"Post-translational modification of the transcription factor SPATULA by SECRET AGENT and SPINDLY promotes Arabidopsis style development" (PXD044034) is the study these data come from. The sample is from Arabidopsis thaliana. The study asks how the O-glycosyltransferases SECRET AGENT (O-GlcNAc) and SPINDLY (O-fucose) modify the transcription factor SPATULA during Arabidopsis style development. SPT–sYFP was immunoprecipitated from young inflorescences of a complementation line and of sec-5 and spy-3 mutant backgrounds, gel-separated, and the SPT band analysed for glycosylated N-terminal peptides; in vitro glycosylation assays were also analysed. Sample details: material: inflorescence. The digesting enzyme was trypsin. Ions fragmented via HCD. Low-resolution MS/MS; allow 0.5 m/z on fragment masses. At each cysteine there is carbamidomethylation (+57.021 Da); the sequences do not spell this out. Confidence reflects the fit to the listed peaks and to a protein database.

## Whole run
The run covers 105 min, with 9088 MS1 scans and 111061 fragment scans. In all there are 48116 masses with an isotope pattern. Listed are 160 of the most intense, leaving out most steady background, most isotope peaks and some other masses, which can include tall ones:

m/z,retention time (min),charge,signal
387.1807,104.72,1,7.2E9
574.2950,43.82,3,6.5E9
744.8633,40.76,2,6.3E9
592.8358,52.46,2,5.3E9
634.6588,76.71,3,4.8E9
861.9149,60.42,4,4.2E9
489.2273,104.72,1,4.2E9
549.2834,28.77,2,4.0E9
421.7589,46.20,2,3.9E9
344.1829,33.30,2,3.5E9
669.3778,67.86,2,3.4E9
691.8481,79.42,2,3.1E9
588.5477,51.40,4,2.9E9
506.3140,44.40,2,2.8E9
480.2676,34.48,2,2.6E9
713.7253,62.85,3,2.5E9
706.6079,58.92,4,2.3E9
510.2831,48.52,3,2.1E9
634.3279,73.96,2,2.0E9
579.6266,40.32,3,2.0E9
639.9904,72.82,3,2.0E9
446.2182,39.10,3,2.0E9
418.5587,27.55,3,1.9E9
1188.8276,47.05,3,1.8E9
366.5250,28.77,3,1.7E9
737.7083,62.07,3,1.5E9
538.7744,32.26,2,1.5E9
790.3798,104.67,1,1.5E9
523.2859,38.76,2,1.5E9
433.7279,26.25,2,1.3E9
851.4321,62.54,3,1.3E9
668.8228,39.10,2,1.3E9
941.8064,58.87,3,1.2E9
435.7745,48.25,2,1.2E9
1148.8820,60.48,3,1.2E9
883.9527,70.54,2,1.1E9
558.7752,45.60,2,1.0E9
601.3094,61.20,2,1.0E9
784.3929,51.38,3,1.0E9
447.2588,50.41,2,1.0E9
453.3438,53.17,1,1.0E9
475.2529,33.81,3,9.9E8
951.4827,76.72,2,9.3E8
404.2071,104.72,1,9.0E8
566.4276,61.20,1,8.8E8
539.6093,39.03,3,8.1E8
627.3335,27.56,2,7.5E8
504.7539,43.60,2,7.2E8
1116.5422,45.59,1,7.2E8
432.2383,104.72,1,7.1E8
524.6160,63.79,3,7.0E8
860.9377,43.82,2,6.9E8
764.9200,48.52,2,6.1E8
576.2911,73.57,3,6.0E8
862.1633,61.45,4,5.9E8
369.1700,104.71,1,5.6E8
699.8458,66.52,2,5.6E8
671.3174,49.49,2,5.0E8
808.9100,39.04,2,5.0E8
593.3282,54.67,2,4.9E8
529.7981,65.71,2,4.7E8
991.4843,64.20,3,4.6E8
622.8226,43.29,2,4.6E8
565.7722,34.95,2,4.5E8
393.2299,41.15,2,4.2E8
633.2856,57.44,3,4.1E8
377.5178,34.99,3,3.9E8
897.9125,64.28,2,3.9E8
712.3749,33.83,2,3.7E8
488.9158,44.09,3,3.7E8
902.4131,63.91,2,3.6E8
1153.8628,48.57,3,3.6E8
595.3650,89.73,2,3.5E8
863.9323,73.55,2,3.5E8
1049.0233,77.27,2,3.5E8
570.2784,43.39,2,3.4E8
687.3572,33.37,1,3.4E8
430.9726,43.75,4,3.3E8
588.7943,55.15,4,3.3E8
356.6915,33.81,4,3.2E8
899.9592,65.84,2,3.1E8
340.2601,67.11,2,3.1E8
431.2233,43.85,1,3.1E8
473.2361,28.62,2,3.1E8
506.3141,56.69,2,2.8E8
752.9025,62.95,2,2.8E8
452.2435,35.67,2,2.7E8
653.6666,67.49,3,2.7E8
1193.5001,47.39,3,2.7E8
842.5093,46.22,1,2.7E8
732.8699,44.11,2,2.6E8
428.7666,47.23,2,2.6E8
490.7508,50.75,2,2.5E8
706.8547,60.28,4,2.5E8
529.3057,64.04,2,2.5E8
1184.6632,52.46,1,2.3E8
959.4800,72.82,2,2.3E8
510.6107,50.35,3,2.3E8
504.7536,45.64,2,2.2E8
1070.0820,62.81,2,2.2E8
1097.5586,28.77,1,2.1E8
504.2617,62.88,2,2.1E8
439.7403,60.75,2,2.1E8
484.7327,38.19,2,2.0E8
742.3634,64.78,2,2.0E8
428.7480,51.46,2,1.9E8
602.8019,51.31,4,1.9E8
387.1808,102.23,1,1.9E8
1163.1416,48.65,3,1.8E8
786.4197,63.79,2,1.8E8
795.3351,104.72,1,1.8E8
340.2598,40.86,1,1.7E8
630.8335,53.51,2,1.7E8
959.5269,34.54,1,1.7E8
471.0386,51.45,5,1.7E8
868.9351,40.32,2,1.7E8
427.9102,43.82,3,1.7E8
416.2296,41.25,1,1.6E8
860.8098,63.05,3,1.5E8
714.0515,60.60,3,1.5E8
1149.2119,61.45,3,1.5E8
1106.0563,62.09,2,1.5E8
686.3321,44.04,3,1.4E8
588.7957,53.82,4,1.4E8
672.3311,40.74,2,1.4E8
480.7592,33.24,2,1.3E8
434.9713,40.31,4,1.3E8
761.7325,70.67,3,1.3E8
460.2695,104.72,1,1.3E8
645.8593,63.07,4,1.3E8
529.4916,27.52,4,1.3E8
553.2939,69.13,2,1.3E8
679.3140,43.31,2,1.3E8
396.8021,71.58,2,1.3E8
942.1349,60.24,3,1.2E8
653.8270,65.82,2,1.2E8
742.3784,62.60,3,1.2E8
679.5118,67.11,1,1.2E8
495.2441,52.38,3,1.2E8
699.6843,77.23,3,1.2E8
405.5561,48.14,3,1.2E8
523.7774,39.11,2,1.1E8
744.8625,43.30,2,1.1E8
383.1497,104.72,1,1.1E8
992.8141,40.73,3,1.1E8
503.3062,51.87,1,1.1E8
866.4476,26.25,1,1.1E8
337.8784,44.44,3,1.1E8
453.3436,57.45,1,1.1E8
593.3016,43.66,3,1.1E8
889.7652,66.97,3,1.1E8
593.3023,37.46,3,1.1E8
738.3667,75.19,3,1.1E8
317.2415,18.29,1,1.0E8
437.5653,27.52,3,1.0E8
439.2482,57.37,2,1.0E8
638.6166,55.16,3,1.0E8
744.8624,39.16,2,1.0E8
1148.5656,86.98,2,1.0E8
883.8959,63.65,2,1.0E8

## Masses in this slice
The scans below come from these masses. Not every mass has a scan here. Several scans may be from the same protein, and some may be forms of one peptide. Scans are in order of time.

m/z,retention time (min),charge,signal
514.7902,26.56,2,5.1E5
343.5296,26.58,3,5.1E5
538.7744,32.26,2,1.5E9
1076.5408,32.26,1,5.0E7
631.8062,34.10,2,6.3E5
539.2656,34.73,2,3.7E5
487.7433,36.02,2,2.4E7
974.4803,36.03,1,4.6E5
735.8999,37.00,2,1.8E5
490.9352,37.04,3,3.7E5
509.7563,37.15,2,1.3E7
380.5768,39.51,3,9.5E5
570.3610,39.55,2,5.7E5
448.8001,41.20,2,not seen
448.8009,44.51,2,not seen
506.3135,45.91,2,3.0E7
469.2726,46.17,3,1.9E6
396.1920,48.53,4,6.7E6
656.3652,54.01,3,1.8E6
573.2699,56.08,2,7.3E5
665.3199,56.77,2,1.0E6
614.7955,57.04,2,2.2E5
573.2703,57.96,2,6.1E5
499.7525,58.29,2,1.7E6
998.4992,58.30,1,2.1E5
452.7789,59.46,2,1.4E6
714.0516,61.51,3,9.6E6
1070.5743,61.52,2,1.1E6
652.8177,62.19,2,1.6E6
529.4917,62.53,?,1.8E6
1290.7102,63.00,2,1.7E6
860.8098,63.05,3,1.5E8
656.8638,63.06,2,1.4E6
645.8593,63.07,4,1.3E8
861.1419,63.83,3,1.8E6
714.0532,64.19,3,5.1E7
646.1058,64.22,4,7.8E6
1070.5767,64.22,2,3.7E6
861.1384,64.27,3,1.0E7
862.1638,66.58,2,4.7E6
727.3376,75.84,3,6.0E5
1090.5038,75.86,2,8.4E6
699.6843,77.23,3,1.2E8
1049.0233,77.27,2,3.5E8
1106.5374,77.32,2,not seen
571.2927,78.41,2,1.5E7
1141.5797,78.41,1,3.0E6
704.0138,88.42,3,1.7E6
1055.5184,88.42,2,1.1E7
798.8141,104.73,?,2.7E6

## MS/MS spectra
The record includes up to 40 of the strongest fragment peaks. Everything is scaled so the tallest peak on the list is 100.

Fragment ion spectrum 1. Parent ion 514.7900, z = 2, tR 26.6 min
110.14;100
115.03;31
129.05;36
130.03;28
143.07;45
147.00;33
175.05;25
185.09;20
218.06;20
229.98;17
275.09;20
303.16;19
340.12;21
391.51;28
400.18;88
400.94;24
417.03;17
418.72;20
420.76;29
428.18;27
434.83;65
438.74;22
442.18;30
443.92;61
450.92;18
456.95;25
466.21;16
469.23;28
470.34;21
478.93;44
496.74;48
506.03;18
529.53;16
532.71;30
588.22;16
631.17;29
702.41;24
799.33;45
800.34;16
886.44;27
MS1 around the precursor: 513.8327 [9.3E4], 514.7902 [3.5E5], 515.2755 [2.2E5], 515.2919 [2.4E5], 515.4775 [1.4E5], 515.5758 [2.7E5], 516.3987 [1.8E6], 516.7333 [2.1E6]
Matched peaks: 147.00: y1 | 218.06: y2 | 588.22: y5 | 702.41: y6 | 799.33: y7 | 400.18: y7²⁺ | 886.44: y8 | 443.92: y8²⁺ | 143.07: b2 | 229.98: b3 | 129.05: y1-H2O | 442.18: y4-H2O | 115.03: a2 | 506.03: precursor-H2O²⁺ | 800.34: y7 13C
Putative IDs:
1) AASPNKELAK 99%

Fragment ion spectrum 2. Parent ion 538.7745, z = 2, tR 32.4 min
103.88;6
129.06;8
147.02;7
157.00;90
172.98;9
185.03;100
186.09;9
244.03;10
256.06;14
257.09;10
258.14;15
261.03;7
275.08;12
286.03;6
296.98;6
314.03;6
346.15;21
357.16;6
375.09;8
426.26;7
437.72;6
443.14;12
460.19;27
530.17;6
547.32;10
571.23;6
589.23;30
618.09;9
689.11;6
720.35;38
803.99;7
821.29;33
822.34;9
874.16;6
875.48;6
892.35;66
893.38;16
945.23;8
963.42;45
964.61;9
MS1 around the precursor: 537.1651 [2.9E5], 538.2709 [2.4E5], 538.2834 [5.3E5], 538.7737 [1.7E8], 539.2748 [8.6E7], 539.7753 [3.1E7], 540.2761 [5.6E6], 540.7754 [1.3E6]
Matched peaks: 147.02: y1 | 275.08: y2 | 346.15: y3 | 460.19: y4 | 589.23: y5 | 720.35: y6 | 821.29: y7 | 892.35: y8 | 963.42: y9 | 185.03: b2 | 256.06: b3 | 357.16: b4 | 129.06: y1-H2O | 258.14: y2-NH3 | 443.14: y4-NH3 | 571.23: y5-H2O | 875.48: y8-NH3 | 437.72: y8-H2O²⁺ | 157.00: a2 | 103.88: M immonium | 822.34: y7 13C | 893.38: y8 13C | 964.61: y9 13C
Putative IDs:
1) IAATMENAQK 99%

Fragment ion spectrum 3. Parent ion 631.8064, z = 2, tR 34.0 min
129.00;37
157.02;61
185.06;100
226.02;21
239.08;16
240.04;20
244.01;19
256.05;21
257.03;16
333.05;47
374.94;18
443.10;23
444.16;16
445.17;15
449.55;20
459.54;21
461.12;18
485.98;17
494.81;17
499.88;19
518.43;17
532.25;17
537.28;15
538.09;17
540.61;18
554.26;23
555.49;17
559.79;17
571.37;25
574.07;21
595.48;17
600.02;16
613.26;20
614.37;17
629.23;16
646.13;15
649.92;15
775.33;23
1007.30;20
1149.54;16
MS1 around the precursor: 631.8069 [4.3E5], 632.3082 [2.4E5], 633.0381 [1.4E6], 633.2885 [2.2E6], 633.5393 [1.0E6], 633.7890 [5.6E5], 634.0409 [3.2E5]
Compared with scan 2, the neutral mass is about 186.06 Da heavier. Recurring here: that scan's b2 and b3. Shifted by that mass: scan 2's y1 to 333.05 (y3 here), y2 to 461.12 (y4 here), y3 to 532.25 (y5 here), y4 to 646.13 (y6 here), y5 to 775.33 (y7 here).
Matched peaks: 333.05: y3 | 461.12: y4 | 532.25: y5 | 646.13: y6 | 775.33: y7 | 1007.30: y9 | 1149.54: y11 | 185.06: b2 | 256.05: b3 | 443.10: y4-H2O | 629.23: y6-NH3 | 239.08: b3-NH3 | 157.02: a2
Putative IDs:
1) IAATMENAQKGE 99%

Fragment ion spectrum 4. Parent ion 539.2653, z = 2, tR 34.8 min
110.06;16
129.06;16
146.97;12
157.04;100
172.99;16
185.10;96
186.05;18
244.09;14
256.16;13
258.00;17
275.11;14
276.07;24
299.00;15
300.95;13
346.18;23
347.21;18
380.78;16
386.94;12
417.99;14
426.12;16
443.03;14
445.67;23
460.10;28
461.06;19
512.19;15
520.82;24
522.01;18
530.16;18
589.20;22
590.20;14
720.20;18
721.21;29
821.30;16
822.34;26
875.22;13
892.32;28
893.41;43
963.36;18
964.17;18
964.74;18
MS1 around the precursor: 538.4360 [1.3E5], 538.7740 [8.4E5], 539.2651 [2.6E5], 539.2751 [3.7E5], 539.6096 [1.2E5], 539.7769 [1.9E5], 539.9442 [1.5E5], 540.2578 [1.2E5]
Compared with scan 2, this peptide measures about 0.98 Da heavier. The peaks in common include scan 2's b2, b3, y1, y2 and y3.
Matched peaks: 146.97: y1 | 275.11: y2 | 346.18: y3 | 721.21: y6 | 822.34: y7 | 893.41: y8 | 185.10: b2 | 256.16: b3 | 129.06: y1-H2O | 157.04: a2 | 530.16: precursor-H2O²⁺
Putative IDs:
1) IAATMEN(deam)AQK 65%
2) IAATMENAQ(deam)K 30%

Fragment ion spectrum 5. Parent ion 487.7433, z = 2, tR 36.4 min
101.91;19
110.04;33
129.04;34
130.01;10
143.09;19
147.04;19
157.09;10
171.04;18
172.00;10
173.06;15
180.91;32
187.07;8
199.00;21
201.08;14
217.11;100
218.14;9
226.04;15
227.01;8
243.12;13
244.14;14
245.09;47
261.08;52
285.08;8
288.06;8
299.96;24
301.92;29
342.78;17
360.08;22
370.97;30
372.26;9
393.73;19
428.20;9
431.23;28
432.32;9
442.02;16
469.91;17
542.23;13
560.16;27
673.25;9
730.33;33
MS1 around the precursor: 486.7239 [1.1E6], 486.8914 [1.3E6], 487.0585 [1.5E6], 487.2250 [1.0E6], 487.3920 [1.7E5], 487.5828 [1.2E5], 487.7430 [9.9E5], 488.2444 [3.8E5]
Matched peaks: 147.04: y1 | 261.08: y2 | 360.08: y3 | 431.23: y4 | 560.16: y5 | 673.25: y6 | 730.33: y7 | 245.09: b2 | 301.92: b3 | 129.04: y1-H2O | 243.12: y2-H2O | 244.14: y2-NH3 | 542.23: y5-H2O | 285.08: b3-NH3 | 217.11: a2 | 432.32: y4 13C
Putative IDs:
1) DEGLEAVNK 99%

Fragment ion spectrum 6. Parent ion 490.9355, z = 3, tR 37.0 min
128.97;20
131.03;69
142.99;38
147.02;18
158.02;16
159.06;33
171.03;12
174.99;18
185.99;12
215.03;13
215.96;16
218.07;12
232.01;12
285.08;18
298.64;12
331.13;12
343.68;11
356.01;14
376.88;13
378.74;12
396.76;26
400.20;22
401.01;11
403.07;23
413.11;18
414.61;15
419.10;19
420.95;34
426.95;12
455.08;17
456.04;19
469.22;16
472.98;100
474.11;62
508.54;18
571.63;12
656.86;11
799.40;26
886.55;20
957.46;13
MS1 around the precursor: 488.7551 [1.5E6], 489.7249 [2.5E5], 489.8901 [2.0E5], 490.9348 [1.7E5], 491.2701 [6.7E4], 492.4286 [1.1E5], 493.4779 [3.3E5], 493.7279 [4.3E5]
Against scan 1, the neutral mass is about 442.22 Da heavier. The peaks in common include scan 1's y1, y2, y7, y7²⁺ and y8.
Matched peaks: 147.02: y1 | 218.07: y2 | 331.13: y3 | 799.40: y7 | 400.20: y7²⁺ | 886.55: y8 | 957.46: y9 | 343.68: y10³⁺ | 571.63: y11²⁺ | 656.86: y13²⁺ | 159.06: b2 | 215.96: b3 | 128.97: y1-H2O | 131.03: a2
Putative IDs:
1) SAGINAASPNKELAK 99%

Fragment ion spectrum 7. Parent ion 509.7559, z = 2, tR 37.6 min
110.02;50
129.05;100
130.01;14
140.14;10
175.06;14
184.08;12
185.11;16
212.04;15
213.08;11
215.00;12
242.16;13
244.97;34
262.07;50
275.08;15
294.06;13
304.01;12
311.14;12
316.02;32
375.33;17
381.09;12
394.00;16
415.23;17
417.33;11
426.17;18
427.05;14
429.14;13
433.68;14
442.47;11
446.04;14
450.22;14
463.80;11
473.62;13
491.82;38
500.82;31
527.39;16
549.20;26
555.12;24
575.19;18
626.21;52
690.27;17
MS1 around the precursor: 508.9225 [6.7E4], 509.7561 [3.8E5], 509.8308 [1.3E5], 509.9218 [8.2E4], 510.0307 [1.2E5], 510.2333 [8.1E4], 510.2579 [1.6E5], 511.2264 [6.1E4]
Matched peaks: 262.07: y2 | 375.33: y3 | 575.19: y5 | 690.27: y6 | 429.14: y4-NH3 | 212.04: b2-H2O | 311.14: b3-H2O | 426.17: b4-H2O | 555.12: b5-H2O | 626.21: b6-H2O | 446.04: y4 or y8²⁺ | 500.82: precursor-H2O²⁺
Putative IDs:
1) QTVDEALKD 99%

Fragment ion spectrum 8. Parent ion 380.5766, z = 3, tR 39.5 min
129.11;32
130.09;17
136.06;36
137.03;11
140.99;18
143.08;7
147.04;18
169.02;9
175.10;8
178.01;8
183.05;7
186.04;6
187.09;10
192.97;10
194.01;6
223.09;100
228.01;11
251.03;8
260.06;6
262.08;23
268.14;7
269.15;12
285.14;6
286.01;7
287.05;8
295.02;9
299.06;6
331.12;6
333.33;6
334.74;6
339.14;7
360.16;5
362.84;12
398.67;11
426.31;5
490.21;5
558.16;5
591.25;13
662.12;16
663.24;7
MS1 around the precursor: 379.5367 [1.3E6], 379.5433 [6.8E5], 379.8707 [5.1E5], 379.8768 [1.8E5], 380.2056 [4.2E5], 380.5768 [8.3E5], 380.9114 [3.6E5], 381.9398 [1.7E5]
Matched peaks: 147.04: y1 | 260.06: y2 | 331.12: y3 | 129.11: y1-H2O
Putative IDs:
1) KDKPLGAVALK 80%
2) other 20%

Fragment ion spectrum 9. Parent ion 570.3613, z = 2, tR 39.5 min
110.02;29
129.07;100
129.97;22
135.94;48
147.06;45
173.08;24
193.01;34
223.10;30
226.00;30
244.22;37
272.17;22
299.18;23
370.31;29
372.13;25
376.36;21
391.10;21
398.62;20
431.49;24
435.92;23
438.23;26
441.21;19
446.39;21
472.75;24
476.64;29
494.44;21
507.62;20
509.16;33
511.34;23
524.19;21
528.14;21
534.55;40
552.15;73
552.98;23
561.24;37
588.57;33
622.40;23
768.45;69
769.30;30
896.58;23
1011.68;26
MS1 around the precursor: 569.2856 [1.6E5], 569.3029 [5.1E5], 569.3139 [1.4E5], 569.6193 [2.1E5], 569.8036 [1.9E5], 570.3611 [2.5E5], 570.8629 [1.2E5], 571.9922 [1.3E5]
Matched peaks: 147.06: y1 | 768.45: y8 | 896.58: y9 | 1011.68: y10 | 244.22: b2 | 372.13: b3 | 129.07: y1-H2O | 226.00: b2-H2O | 622.40: b6-NH3 | 441.21: a4 | 561.24: precursor-H2O²⁺ | 769.30: y8 13C
Putative IDs:
1) KDKPLGAVALK 99%

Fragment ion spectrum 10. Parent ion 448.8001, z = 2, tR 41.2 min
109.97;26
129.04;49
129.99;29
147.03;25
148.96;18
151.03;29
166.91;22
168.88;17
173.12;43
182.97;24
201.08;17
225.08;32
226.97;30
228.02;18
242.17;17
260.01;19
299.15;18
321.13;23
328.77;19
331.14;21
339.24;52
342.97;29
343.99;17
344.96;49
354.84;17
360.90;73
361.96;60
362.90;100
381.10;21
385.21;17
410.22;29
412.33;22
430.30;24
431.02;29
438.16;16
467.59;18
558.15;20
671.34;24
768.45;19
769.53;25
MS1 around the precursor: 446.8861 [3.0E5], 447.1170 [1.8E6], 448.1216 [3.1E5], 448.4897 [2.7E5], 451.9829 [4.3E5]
Matched peaks: 147.03: y1 | 260.01: y2 | 331.14: y3 | 430.30: y4 | 558.15: y6 | 671.34: y7 | 768.45: y8 | 339.24: b3 | 129.04: y1-H2O | 321.13: b3-H2O
Putative IDs:
1) KPLGAVALK 99%

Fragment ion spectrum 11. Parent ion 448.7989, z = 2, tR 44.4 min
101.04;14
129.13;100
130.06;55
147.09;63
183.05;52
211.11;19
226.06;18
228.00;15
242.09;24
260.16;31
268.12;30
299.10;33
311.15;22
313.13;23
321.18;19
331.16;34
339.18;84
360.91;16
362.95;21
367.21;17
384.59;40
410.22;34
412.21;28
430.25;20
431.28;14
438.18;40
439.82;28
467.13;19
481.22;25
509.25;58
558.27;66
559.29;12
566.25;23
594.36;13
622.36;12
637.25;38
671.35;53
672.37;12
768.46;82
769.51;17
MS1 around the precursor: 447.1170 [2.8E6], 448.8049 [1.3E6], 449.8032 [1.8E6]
Same precursor as scan 10, but 3 min later. The peaks in common include scan 10's b3, y1, y2, y3, y4, y6, y7 and y8.
Matched peaks: 147.09: y1 | 260.16: y2 | 331.16: y3 | 430.25: y4 | 558.27: y6 | 671.35: y7 | 768.46: y8 | 384.59: y8²⁺ | 226.06: b2 | 339.18: b3 | 467.13: b5 | 566.25: b6 | 637.25: b7 | 129.13: y1-H2O | 242.09: y2-H2O | 313.13: y3-H2O | 412.21: y4-H2O | 321.18: b3-H2O | 101.04: a1 | 311.15: a3 | 439.82: precursor-H2O²⁺ | 559.29: y6 13C | 672.37: y7 13C | 769.51: y8 13C
Putative IDs:
1) KPLGAVALK 99%

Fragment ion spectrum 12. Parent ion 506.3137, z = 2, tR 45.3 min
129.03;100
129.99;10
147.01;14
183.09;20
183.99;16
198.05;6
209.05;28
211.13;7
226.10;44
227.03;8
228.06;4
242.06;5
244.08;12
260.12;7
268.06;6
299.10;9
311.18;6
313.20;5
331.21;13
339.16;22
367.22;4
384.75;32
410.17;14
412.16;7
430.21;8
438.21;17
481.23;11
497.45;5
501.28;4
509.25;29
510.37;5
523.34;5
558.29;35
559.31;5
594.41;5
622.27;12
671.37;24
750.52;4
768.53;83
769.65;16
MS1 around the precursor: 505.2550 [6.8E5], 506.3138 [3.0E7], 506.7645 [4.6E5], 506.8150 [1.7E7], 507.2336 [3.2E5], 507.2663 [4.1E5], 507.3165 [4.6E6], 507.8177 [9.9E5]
Relative to scan 10, this peptide measures about 115.03 Da heavier. The peaks in common include that scan's y1, y2, y3, y4, y6, y7 and y8.
Matched peaks: 147.01: y1 | 260.12: y2 | 331.21: y3 | 430.21: y4 | 501.28: y5 | 558.29: y6 | 671.37: y7 | 768.53: y8 | 384.75: y8²⁺ | 244.08: b2 | 129.03: y1-H2O | 412.16: y4-H2O | 750.52: y8-H2O | 226.10: b2-H2O | 497.45: precursor-H2O²⁺ | 559.31: y6 13C | 769.65: y8 13C
Putative IDs:
1) DKPLGAVALK 99%

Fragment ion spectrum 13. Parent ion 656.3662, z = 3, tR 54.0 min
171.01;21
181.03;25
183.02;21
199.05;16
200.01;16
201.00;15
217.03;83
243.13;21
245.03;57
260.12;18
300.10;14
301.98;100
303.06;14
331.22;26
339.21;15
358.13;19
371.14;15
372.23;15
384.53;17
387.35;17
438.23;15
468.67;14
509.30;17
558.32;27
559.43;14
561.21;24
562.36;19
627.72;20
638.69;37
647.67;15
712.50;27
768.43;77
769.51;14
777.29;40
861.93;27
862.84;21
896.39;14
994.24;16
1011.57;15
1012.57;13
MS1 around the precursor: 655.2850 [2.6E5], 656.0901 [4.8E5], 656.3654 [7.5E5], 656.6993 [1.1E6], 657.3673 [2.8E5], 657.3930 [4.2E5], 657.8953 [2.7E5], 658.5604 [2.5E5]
Compared with scan 12, the neutral mass is about 955.46 Da heavier. Recurring here: scan 12's y2, y3, y6 and y8.
Matched peaks: 260.12: y2 | 331.22: y3 | 558.32: y6 | 768.43: y8 | 1011.57: y10 | 627.72: y12²⁺ | 712.50: y14²⁺ | 777.29: y15²⁺ | 861.93: y17²⁺ | 245.03: b2 | 301.98: b3 | 243.13: y2-NH3 | 217.03: a2
Putative IDs:
1) DEGLEAVNKDKPLGAVALK 99%

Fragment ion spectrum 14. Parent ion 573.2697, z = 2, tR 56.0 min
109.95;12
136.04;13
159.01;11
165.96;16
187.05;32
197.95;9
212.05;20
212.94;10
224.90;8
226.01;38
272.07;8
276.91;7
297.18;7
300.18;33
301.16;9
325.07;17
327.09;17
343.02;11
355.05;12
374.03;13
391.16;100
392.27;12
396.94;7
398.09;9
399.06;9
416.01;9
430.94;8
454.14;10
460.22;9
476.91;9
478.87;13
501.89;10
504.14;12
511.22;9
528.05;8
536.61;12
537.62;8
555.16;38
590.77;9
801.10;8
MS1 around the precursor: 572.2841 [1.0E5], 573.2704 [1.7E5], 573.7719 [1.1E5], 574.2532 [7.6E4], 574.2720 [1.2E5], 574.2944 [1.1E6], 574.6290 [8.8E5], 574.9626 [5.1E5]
Matched peaks: 165.96: y1 | 391.16: y3 | 504.14: y4 | 187.05: b2 | 300.18: b3 | 374.03: y3-NH3 | 159.01: a2 | 272.07: a3 | 392.27: y3 13C
Putative IDs:
1) GEIMPNIPQM(ox) 99%

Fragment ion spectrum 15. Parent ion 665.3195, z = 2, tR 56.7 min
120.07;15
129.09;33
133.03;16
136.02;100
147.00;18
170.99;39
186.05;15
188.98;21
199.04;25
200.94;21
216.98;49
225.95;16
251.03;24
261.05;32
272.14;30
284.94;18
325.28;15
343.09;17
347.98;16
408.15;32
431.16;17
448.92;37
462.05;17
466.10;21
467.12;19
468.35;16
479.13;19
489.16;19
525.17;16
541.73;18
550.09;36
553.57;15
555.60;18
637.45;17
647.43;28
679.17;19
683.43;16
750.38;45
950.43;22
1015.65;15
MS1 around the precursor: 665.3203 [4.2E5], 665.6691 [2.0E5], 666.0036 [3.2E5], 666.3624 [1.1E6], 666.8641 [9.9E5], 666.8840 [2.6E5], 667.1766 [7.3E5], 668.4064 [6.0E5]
Matched peaks: 147.00: y1 | 261.05: y2 | 408.15: y3 | 479.13: y4 | 550.09: y5 | 679.17: y6 | 750.38: y7 | 950.43: y9 | 216.98: b2 | 467.12: b4 | 129.09: y1-H2O | 462.05: y4-NH3 | 199.04: b2-H2O | 188.98: a2 | 120.07: F immonium | 136.02: Y immonium
Putative IDs:
1) TDYSIAEAAFNK 99%

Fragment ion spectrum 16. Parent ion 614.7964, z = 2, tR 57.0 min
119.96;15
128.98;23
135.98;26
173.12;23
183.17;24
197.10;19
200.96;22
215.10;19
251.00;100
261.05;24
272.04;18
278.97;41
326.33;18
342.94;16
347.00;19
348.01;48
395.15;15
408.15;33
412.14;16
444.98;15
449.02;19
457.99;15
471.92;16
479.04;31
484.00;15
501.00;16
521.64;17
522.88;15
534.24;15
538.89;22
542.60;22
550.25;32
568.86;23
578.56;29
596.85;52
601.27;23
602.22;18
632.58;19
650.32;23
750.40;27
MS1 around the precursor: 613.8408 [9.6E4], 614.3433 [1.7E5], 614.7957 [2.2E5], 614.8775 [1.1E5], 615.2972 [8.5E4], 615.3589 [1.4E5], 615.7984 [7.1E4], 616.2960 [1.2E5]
Matched peaks: 408.15: y3 | 550.25: y5 | 278.97: b2 | 128.98: y1-H2O | 348.01: b3-H2O | 251.00: a2 | 261.05: y2 or b2-H2O | 479.04: b4 or y4 | 750.40: y7 or b7 | 119.96: F immonium | 135.98: Y immonium
Putative IDs:
1) DYSIAEAAFNK 99%

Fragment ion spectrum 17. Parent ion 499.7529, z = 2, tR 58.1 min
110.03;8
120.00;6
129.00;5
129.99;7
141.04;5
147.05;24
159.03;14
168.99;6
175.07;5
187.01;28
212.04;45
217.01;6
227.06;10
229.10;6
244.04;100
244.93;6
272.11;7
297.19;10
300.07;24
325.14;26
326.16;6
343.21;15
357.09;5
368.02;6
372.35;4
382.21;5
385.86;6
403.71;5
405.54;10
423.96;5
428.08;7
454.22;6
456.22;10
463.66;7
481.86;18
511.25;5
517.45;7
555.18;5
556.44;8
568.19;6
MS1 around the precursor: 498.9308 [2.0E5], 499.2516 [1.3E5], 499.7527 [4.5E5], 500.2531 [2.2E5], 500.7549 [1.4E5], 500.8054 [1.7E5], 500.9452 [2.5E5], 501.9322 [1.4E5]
Against scan 14, this peptide measures about 147.03 Da lighter. The peaks in common include scan 14's b2 and b3. Moved by the same mass: scan 14's y3 to 244.04 (y2 here), y4 to 357.09 (y3 here).
Matched peaks: 147.05: y1 | 244.04: y2 | 357.09: y3 | 568.19: y5 | 187.01: b2 | 300.07: b3 | 129.00: y1-H2O | 129.99: y1-NH3 | 227.06: y2-NH3 | 454.22: y4-NH3 | 168.99: b2-H2O | 159.03: a2 | 272.11: a3
Putative IDs:
1) GEIMPNIPQ 99%

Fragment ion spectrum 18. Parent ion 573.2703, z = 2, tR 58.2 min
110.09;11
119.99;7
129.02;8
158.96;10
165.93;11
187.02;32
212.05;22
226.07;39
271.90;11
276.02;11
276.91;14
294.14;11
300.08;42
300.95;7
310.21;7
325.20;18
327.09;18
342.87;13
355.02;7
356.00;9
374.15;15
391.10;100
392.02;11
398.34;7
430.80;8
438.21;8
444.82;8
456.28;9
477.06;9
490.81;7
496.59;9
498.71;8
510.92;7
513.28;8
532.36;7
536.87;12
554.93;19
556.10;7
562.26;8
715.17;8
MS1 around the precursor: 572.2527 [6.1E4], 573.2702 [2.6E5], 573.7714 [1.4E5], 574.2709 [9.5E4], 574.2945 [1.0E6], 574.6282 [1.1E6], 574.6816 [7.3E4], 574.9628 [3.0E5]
Same precursor as scan 14, but 2 min later. The peaks in common include scan 14's b2, b3, y1 and y3.
Matched peaks: 165.93: y1 | 294.14: y2 | 391.10: y3 | 715.17: y6 | 187.02: b2 | 300.08: b3 | 276.02: y2-H2O | 374.15: y3-NH3 | 158.96: a2 | 392.02: y3 13C
Putative IDs:
1) GEIMPNIPQM(ox) 99%

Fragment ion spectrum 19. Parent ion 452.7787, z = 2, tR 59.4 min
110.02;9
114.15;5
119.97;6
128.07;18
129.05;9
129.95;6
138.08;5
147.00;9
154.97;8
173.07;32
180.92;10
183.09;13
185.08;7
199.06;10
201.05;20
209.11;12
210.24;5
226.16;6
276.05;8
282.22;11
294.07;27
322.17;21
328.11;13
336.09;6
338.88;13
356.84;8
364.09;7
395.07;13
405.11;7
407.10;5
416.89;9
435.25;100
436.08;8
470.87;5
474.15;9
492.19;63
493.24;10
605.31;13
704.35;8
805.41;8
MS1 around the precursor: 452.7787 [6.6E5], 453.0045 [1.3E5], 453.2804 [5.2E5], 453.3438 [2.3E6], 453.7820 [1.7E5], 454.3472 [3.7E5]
Matched peaks: 147.00: y1 | 294.07: y2 | 395.07: y3 | 492.19: y4 | 605.31: y5 | 704.35: y6 | 805.41: y7 | 201.05: b2 | 276.05: y2-H2O | 474.15: y4-H2O | 183.09: b2-H2O | 282.22: b3-H2O | 173.07: a2 | 119.97: F immonium | 493.24: y4 13C
Putative IDs:
1) VTVLPTFK 99%

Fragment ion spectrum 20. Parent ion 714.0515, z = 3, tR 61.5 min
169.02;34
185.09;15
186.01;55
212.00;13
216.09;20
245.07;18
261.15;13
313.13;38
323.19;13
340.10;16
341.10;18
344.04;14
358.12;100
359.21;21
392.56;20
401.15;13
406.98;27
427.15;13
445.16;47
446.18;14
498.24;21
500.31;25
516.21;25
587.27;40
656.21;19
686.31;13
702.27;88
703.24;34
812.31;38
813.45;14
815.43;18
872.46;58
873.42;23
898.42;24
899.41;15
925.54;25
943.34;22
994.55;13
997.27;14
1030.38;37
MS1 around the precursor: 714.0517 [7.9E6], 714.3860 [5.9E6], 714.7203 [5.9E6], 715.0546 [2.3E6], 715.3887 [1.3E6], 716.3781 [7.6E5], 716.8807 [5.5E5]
Matched peaks: 261.15: y2 | 358.12: y3 | 445.16: y4 | 516.21: y5 | 587.27: y6 | 702.27: y7 | 815.43: y8 | 872.46: y9 | 943.34: y10 | 1030.38: y11 | 186.01: b2 | 498.24: b5 | 898.42: b9 | 340.10: y3-H2O | 341.10: y3-NH3 | 427.15: y4-H2O | 169.02: b2-NH3 | 359.21: y3 13C | 446.18: y4 13C | 703.24: y7 13C | 873.42: y9 13C | 899.41: b9 13C
Putative IDs:
1) GQPSKPFVGVLSAGIN(deam)AASPNK 99%

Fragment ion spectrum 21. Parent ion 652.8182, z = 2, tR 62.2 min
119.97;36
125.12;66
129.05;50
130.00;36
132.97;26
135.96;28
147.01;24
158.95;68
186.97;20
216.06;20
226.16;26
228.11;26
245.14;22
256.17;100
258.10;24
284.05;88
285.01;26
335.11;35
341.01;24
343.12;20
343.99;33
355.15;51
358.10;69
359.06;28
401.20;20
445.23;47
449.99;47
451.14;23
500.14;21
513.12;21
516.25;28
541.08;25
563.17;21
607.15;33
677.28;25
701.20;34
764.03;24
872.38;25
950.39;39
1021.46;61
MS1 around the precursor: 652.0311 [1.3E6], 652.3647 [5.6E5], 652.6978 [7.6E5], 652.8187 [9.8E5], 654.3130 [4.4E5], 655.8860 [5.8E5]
Matched peaks: 147.01: y1 | 335.11: y3 | 449.99: y4 | 563.17: y5 | 677.28: y6 | 950.39: y8 | 1021.46: y9 | 284.05: b2 | 355.15: b3 | 541.08: b4 | 129.05: y1-H2O | 216.06: y2-H2O | 256.17: a2 | 513.12: a4 | 158.95: W immonium
Putative IDs:
1) PWAWSNIDTSK 99%

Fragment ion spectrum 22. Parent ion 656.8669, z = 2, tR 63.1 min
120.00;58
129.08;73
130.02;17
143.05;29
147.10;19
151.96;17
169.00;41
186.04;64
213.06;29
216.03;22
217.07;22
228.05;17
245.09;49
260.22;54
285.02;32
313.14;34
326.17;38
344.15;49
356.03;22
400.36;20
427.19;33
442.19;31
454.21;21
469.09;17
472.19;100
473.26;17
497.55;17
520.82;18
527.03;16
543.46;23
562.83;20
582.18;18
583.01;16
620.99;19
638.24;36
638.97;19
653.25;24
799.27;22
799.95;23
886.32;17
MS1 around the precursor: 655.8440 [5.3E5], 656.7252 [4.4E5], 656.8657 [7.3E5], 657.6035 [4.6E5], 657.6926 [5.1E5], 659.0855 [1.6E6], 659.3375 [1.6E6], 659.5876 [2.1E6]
Matched peaks: 147.10: y1 | 799.27: y7 | 400.36: y7²⁺ | 886.32: y8 | 285.02: b3 | 356.03: b4 | 427.19: b5 | 129.08: y1-H2O | 313.14: y3-H2O | 143.05: a2
Putative IDs:
1) GINAASPNKELAK 45%
2) other 55%

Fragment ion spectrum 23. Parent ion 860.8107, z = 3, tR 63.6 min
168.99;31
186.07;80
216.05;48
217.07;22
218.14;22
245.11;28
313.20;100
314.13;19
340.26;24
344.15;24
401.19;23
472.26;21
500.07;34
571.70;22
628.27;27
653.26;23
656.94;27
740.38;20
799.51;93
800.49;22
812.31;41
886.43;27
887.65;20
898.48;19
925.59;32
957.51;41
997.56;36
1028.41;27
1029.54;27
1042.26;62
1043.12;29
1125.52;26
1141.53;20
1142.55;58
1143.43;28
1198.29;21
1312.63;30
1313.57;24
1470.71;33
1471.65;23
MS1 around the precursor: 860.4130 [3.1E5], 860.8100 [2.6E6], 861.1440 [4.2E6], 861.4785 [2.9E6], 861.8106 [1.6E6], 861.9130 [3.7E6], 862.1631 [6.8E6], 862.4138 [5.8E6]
Compared with scan 6, the neutral mass is about 1109.63 Da heavier. Recurring here: that scan's y7, y8, y9, y11²⁺ and y13²⁺.
Matched peaks: 799.51: y7 | 886.43: y8 | 957.51: y9 | 1028.41: y10 | 1142.55: y11 | 571.70: y11²⁺ | 628.27: y12²⁺ | 1312.63: y13 | 656.94: y13²⁺ | 1470.71: y15 | 1042.26: y21²⁺ | 1198.29: y24²⁺ | 186.07: b2 | 898.48: b9 | 313.20: y3-H2O | 168.99: b2-NH3 | 812.31: b17²⁺ or b25³⁺ | 1125.52: b23²⁺ or y11-NH3 | 800.49: y7 13C | 1143.43: y11 13C | 1313.57: y13 13C | 1471.65: y15 13C
Putative IDs:
1) GQPSKPFVGVLSAGINAASPNKELAK 99%

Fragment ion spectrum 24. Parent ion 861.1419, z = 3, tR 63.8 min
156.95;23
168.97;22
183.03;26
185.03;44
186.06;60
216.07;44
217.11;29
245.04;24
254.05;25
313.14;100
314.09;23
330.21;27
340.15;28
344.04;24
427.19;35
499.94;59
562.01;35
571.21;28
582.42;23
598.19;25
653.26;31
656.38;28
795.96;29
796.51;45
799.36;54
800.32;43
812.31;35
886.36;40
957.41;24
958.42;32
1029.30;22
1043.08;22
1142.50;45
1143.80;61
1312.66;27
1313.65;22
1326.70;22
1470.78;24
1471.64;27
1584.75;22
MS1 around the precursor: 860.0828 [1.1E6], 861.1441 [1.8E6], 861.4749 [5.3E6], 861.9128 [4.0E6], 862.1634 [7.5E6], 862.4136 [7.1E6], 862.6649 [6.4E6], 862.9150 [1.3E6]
Matched peaks: 799.36: y7 | 886.36: y8 | 957.41: y9 | 1142.50: y11 | 1312.66: y13 | 1470.78: y15 | 562.01: y17³⁺ | 186.06: b2 | 313.14: y3-H2O | 571.21: y5-NH3 | 168.97: b2-NH3 | 812.31: b17²⁺ or b25³⁺ | 1313.65: y13 13C | 1471.64: y15 13C
Putative IDs:
1) GQPSKPFVGVLSAGINAASPNKELAK via the M+1 peak 85%
2) other 15%

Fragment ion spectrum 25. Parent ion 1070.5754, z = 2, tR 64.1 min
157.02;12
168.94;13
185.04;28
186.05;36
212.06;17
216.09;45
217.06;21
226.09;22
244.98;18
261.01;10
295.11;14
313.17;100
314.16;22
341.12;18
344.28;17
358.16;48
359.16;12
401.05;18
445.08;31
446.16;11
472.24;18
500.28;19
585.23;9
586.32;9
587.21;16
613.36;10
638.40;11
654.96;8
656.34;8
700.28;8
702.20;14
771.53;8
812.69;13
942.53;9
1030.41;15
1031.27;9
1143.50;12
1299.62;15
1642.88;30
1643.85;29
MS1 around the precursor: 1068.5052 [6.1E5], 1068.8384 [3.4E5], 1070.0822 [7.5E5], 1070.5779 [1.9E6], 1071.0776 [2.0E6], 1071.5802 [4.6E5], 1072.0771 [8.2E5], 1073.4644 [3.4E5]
The same neutral mass as scan 20, in a different charge state, but 3 min later. Recurring here: that scan's b2, y2, y3, y4, y6, y7 and y11.
Matched peaks: 261.01: y2 | 358.16: y3 | 445.08: y4 | 587.21: y6 | 702.20: y7 | 1030.41: y11 | 1143.50: y12 | 1299.62: y14 | 700.28: y15²⁺ | 1642.88: y17 | 186.05: b2 | 341.12: y3-NH3 | 168.94: b2-NH3 | 359.16: y3 13C | 446.16: y4 13C | 1031.27: y11 13C | 1643.85: y17 13C
Putative IDs:
1) GQPSKPFVGVLSAGIN(deam)AASPNK 90%

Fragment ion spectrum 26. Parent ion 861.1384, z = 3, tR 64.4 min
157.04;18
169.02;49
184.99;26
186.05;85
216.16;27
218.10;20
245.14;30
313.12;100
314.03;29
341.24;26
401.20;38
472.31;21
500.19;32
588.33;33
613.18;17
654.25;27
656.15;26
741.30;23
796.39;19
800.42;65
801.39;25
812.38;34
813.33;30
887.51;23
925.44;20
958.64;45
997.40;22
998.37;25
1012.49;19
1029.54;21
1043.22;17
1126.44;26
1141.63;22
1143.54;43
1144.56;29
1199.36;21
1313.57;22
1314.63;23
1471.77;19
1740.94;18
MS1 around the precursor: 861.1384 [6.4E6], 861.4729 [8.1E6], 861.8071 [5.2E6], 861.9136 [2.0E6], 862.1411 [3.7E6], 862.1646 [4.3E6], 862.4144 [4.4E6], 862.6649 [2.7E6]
Compared with scan 25, this peptide measures about 441.26 Da heavier. Recurring here: that scan's b2. Moved by the same mass: scan 25's y7 to 1143.54 (y11 here), y11 to 1471.77 (y15 here), y14 to 1740.94 (y18 here).
Matched peaks: 218.10: y2 | 588.33: y5 | 800.42: y7 | 401.20: y7²⁺ | 887.51: y8 | 958.64: y9 | 1029.54: y10 | 1143.54: y11 | 1313.57: y13 | 1471.77: y15 | 1740.94: y18 | 186.05: b2 | 812.38: b17²⁺ | 313.12: y3-H2O | 1012.49: y10-NH3 | 169.02: b2-NH3 | 654.25: b14-H2O²⁺ | 997.40: b21²⁺ or b10 | 1126.44: b23²⁺ or y11-NH3 | 1141.63: y23-NH3²⁺ or y23-H2O²⁺ | 801.39: y7 13C | 1144.56: y11 13C
Putative IDs:
1) GQPSKPFVGVLSAGINAASPN(deam)KELAK 95%

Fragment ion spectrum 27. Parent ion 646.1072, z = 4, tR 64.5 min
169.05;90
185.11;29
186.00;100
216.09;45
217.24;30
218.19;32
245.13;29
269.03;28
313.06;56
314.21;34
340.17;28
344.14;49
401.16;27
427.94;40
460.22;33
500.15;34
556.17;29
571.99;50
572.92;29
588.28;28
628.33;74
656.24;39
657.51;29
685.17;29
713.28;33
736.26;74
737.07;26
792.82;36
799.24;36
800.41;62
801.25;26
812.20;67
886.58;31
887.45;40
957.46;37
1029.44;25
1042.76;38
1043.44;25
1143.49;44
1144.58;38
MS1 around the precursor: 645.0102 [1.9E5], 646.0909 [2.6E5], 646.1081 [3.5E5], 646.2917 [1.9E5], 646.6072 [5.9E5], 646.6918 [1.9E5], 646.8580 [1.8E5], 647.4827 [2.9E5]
The same neutral mass as scan 26, at another charge and at about the same time. The peaks in common include that scan's b2, y2, y5, y7, y7²⁺, y8, y10 and y11.
Matched peaks: 218.19: y2 | 460.22: y4 | 588.28: y5 | 800.41: y7 | 401.16: y7²⁺ | 887.45: y8 | 1029.44: y10 | 1143.49: y11 | 657.51: y13²⁺ | 736.26: y15²⁺ | 792.82: y16²⁺ | 1042.76: y21²⁺ | 186.00: b2 | 169.05: b2-NH3 | 556.17: b11²⁺ or y17-H2O³⁺ | 801.25: y7 13C | 1144.58: y11 13C
Putative IDs:
1) GQPSKPFVGVLSAGINAASPN(deam)KELAK 90%

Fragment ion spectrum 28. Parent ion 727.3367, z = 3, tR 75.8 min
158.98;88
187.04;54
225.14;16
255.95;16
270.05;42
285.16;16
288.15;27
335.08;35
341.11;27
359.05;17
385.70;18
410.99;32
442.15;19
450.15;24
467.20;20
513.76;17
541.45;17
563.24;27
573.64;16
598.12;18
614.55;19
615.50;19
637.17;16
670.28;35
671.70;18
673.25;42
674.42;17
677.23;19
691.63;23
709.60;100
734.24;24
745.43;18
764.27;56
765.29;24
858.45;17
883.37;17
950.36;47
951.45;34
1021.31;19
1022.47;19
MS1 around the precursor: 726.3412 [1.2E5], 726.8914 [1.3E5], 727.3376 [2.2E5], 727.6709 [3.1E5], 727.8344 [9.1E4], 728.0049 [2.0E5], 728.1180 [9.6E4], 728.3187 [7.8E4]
Against scan 21, this peptide measures about 875.37 Da heavier. Shared peaks include that scan's y3, y4, y5, y6, y8 and y9.
Matched peaks: 335.08: y3 | 450.15: y4 | 563.24: y5 | 677.23: y6 | 764.27: y7 | 950.36: y8 | 1021.31: y9 | 187.04: b2 | 288.15: b3 | 359.05: b4 | 270.05: b3-H2O | 341.11: b4-H2O | 158.98: W immonium | 765.29: y7 13C | 951.45: y8 13C
Putative IDs:
1) GETAMTIN(deam)GPWAWSNIDTSK 95%

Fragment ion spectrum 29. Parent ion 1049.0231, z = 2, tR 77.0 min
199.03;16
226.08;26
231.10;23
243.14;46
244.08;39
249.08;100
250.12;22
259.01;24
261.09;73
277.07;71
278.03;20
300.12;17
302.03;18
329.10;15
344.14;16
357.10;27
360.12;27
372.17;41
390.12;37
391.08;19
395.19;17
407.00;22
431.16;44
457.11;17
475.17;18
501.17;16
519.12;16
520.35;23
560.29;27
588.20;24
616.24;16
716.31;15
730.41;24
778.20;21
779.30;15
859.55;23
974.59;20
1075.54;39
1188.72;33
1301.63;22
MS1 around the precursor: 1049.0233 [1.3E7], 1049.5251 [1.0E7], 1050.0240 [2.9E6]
Relative to scan 5, the neutral mass is about 1122.56 Da heavier. Recurring here: that scan's y2, y3, y4, y5 and y7.
Matched peaks: 261.09: y2 | 360.12: y3 | 431.16: y4 | 560.29: y5 | 730.41: y7 | 859.55: y8 | 974.59: y9 | 1075.54: y10 | 1188.72: y11 | 1301.63: y12 | 277.07: b2 | 390.12: b3 | 519.12: b4 | 243.14: y2-H2O | 259.01: b2-H2O | 372.17: b3-H2O | 501.17: b4-H2O | 616.24: b5-NH3 | 778.20: b6-H2O | 249.08: a2
Putative IDs:
1) EFLENYLLTDEGLEAVNK 99%

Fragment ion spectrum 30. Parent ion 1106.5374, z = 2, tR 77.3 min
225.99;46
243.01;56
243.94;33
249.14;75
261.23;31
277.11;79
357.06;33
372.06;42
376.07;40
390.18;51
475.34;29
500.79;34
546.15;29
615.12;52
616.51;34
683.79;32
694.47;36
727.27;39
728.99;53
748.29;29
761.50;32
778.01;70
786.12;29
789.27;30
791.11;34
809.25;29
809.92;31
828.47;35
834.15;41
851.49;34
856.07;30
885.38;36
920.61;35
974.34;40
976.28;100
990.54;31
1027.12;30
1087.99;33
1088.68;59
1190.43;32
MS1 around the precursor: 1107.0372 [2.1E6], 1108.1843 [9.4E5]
Against scan 29, the neutral mass is about 115.03 Da heavier. Recurring here: scan 29's b2 and b3. Shifted by that mass: that scan's y2 to 376.07 (y3 here), y3 to 475.34 (y4 here), y4 to 546.15 (y5 here), y8 to 974.34 (y9 here), y10 to 1190.43 (y11 here).
Matched peaks: 376.07: y3 | 475.34: y4 | 546.15: y5 | 974.34: y9 | 1190.43: y11 | 277.11: b2 | 390.18: b3 | 372.06: b3-H2O | 249.14: a2
Putative IDs:
1) EFLENYLLTDEGLEAVNKD 90%

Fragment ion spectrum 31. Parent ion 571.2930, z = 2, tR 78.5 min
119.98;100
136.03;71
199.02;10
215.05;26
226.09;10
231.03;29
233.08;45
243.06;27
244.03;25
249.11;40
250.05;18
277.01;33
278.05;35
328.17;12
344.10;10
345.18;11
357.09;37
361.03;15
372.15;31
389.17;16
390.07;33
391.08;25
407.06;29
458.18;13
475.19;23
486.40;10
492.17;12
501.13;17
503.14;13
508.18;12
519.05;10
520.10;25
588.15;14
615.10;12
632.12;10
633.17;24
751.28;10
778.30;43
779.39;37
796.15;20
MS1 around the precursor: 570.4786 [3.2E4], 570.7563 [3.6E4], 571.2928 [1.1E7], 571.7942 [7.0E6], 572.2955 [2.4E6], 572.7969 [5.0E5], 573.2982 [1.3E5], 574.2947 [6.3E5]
Relative to scan 29, the neutral mass is about 955.46 Da lighter. The peaks in common include scan 29's b2, b3 and b4. Shifted by that mass: scan 29's y11 to 233.08 (y2 here).
Matched peaks: 233.08: y2 | 277.01: b2 | 390.07: b3 | 519.05: b4 | 633.17: b5 | 796.15: b6 | 215.05: y2-H2O | 328.17: y3-H2O | 372.15: b3-H2O | 501.13: b4-H2O | 615.10: b5-H2O | 778.30: b6-H2O | 249.11: a2 | 136.03: Y immonium
Putative IDs:
1) EFLENYLLT 99%

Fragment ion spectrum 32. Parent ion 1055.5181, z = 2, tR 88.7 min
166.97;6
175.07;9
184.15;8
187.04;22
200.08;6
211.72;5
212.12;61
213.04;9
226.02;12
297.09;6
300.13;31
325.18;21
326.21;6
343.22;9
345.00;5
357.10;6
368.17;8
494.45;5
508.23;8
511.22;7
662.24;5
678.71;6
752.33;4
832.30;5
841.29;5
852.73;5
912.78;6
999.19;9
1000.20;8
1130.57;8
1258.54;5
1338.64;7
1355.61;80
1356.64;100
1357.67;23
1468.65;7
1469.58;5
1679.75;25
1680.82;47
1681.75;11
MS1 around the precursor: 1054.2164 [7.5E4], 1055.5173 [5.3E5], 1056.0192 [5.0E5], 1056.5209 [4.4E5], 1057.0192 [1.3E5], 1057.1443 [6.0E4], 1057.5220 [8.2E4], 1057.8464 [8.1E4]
Compared with scan 17, the neutral mass is about 1111.53 Da heavier. Recurring here: scan 17's b2 and b3. Moved by the same mass: that scan's y1 to 1258.54 (y10 here), y2 to 1355.61 (y11 here), y3 to 1468.65 (y12 here), y5 to 1679.75 (y14 here).
Matched peaks: 175.07: y1 | 508.23: y4 | 841.29: y6 | 1130.57: y9 | 1258.54: y10 | 1355.61: y11 | 1468.65: y12 | 1679.75: y14 | 187.04: b2 | 300.13: b3 | 1338.64: y11-NH3 | 511.22: b5-NH3 | 1469.58: y12 13C
Putative IDs:
1) GEIMPNIPQMSAFWYAVR 99%

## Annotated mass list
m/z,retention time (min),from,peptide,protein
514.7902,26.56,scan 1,AASPNKELAK,malE
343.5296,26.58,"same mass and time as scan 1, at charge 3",AASPNKELAK,malE
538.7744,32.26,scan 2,IAATMENAQK,malE
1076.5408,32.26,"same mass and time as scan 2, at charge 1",IAATMENAQK,malE
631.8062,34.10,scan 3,IAATMENAQKGE,malE
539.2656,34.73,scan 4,IAATMEN(deam)AQK (site uncertain),malE
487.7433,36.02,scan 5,DEGLEAVNK,malE
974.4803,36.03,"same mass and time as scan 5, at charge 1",DEGLEAVNK,malE
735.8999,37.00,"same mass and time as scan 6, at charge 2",SAGINAASPNKELAK,malE
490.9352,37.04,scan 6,SAGINAASPNKELAK,malE
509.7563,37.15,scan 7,QTVDEALKD,malE
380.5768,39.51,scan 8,KDKPLGAVALK (uncertain),"malE, if the peptide is right"
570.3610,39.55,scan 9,KDKPLGAVALK,malE
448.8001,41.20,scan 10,KPLGAVALK,malE
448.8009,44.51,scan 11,KPLGAVALK,malE
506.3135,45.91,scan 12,DKPLGAVALK,malE
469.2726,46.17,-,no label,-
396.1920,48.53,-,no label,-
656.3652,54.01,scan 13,DEGLEAVNKDKPLGAVALK,malE
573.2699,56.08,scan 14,GEIMPNIPQM(ox),malE
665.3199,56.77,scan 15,TDYSIAEAAFNK,malE
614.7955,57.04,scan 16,DYSIAEAAFNK,malE
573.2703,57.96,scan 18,GEIMPNIPQM(ox),malE
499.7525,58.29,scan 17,GEIMPNIPQ,malE
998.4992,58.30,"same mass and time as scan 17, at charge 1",GEIMPNIPQ,malE
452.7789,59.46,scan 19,VTVLPTFK,malE
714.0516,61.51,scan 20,GQPSKPFVGVLSAGIN(deam)AASPNK,malE
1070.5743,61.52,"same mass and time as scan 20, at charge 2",GQPSKPFVGVLSAGIN(deam)AASPNK,malE
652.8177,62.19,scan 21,PWAWSNIDTSK,malE
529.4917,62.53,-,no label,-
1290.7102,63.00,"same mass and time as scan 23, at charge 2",GQPSKPFVGVLSAGINAASPNKELAK,malE
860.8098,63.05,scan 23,GQPSKPFVGVLSAGINAASPNKELAK,malE
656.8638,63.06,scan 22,GINAASPNKELAK (only a guess),"malE, if the peptide is right"
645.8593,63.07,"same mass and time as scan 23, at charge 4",GQPSKPFVGVLSAGINAASPNKELAK,malE
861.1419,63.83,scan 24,GQPSKPFVGVLSAGINAASPNKELAK via the M+1 peak,malE
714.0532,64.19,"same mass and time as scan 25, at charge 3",GQPSKPFVGVLSAGIN(deam)AASPNK,malE
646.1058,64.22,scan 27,GQPSKPFVGVLSAGINAASPN(deam)KELAK,malE
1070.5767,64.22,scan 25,GQPSKPFVGVLSAGIN(deam)AASPNK,malE
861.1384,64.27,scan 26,GQPSKPFVGVLSAGINAASPN(deam)KELAK,malE
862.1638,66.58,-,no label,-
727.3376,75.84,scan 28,GETAMTIN(deam)GPWAWSNIDTSK,malE
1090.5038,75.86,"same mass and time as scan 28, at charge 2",GETAMTIN(deam)GPWAWSNIDTSK,malE
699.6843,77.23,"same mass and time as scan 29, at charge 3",EFLENYLLTDEGLEAVNK,malE
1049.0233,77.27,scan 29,EFLENYLLTDEGLEAVNK,malE
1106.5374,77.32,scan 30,EFLENYLLTDEGLEAVNKD,malE
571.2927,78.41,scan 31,EFLENYLLT,malE
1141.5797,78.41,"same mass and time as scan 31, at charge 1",EFLENYLLT,malE
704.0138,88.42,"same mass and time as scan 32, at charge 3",GEIMPNIPQMSAFWYAVR,malE
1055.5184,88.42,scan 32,GEIMPNIPQMSAFWYAVR,malE
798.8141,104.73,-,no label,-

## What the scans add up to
- Scans 1, 2, 3, 4, 5, 6, 7, 9, 10, 11, 12, 13, 14, 15, 16, 17, 18, 19, 20, 21, 23, 24, 25, 26, 27, 28, 29, 30, 31 and 32: 23 peptides of Maltose/maltodextrin-binding periplasmic protein (malE, P0AEX9, Escherichia coli). These scans cover residues 234-265, 270-331, 343-370 and 381-389 of its 396 residues. Scans 8 and 22 may belong here too.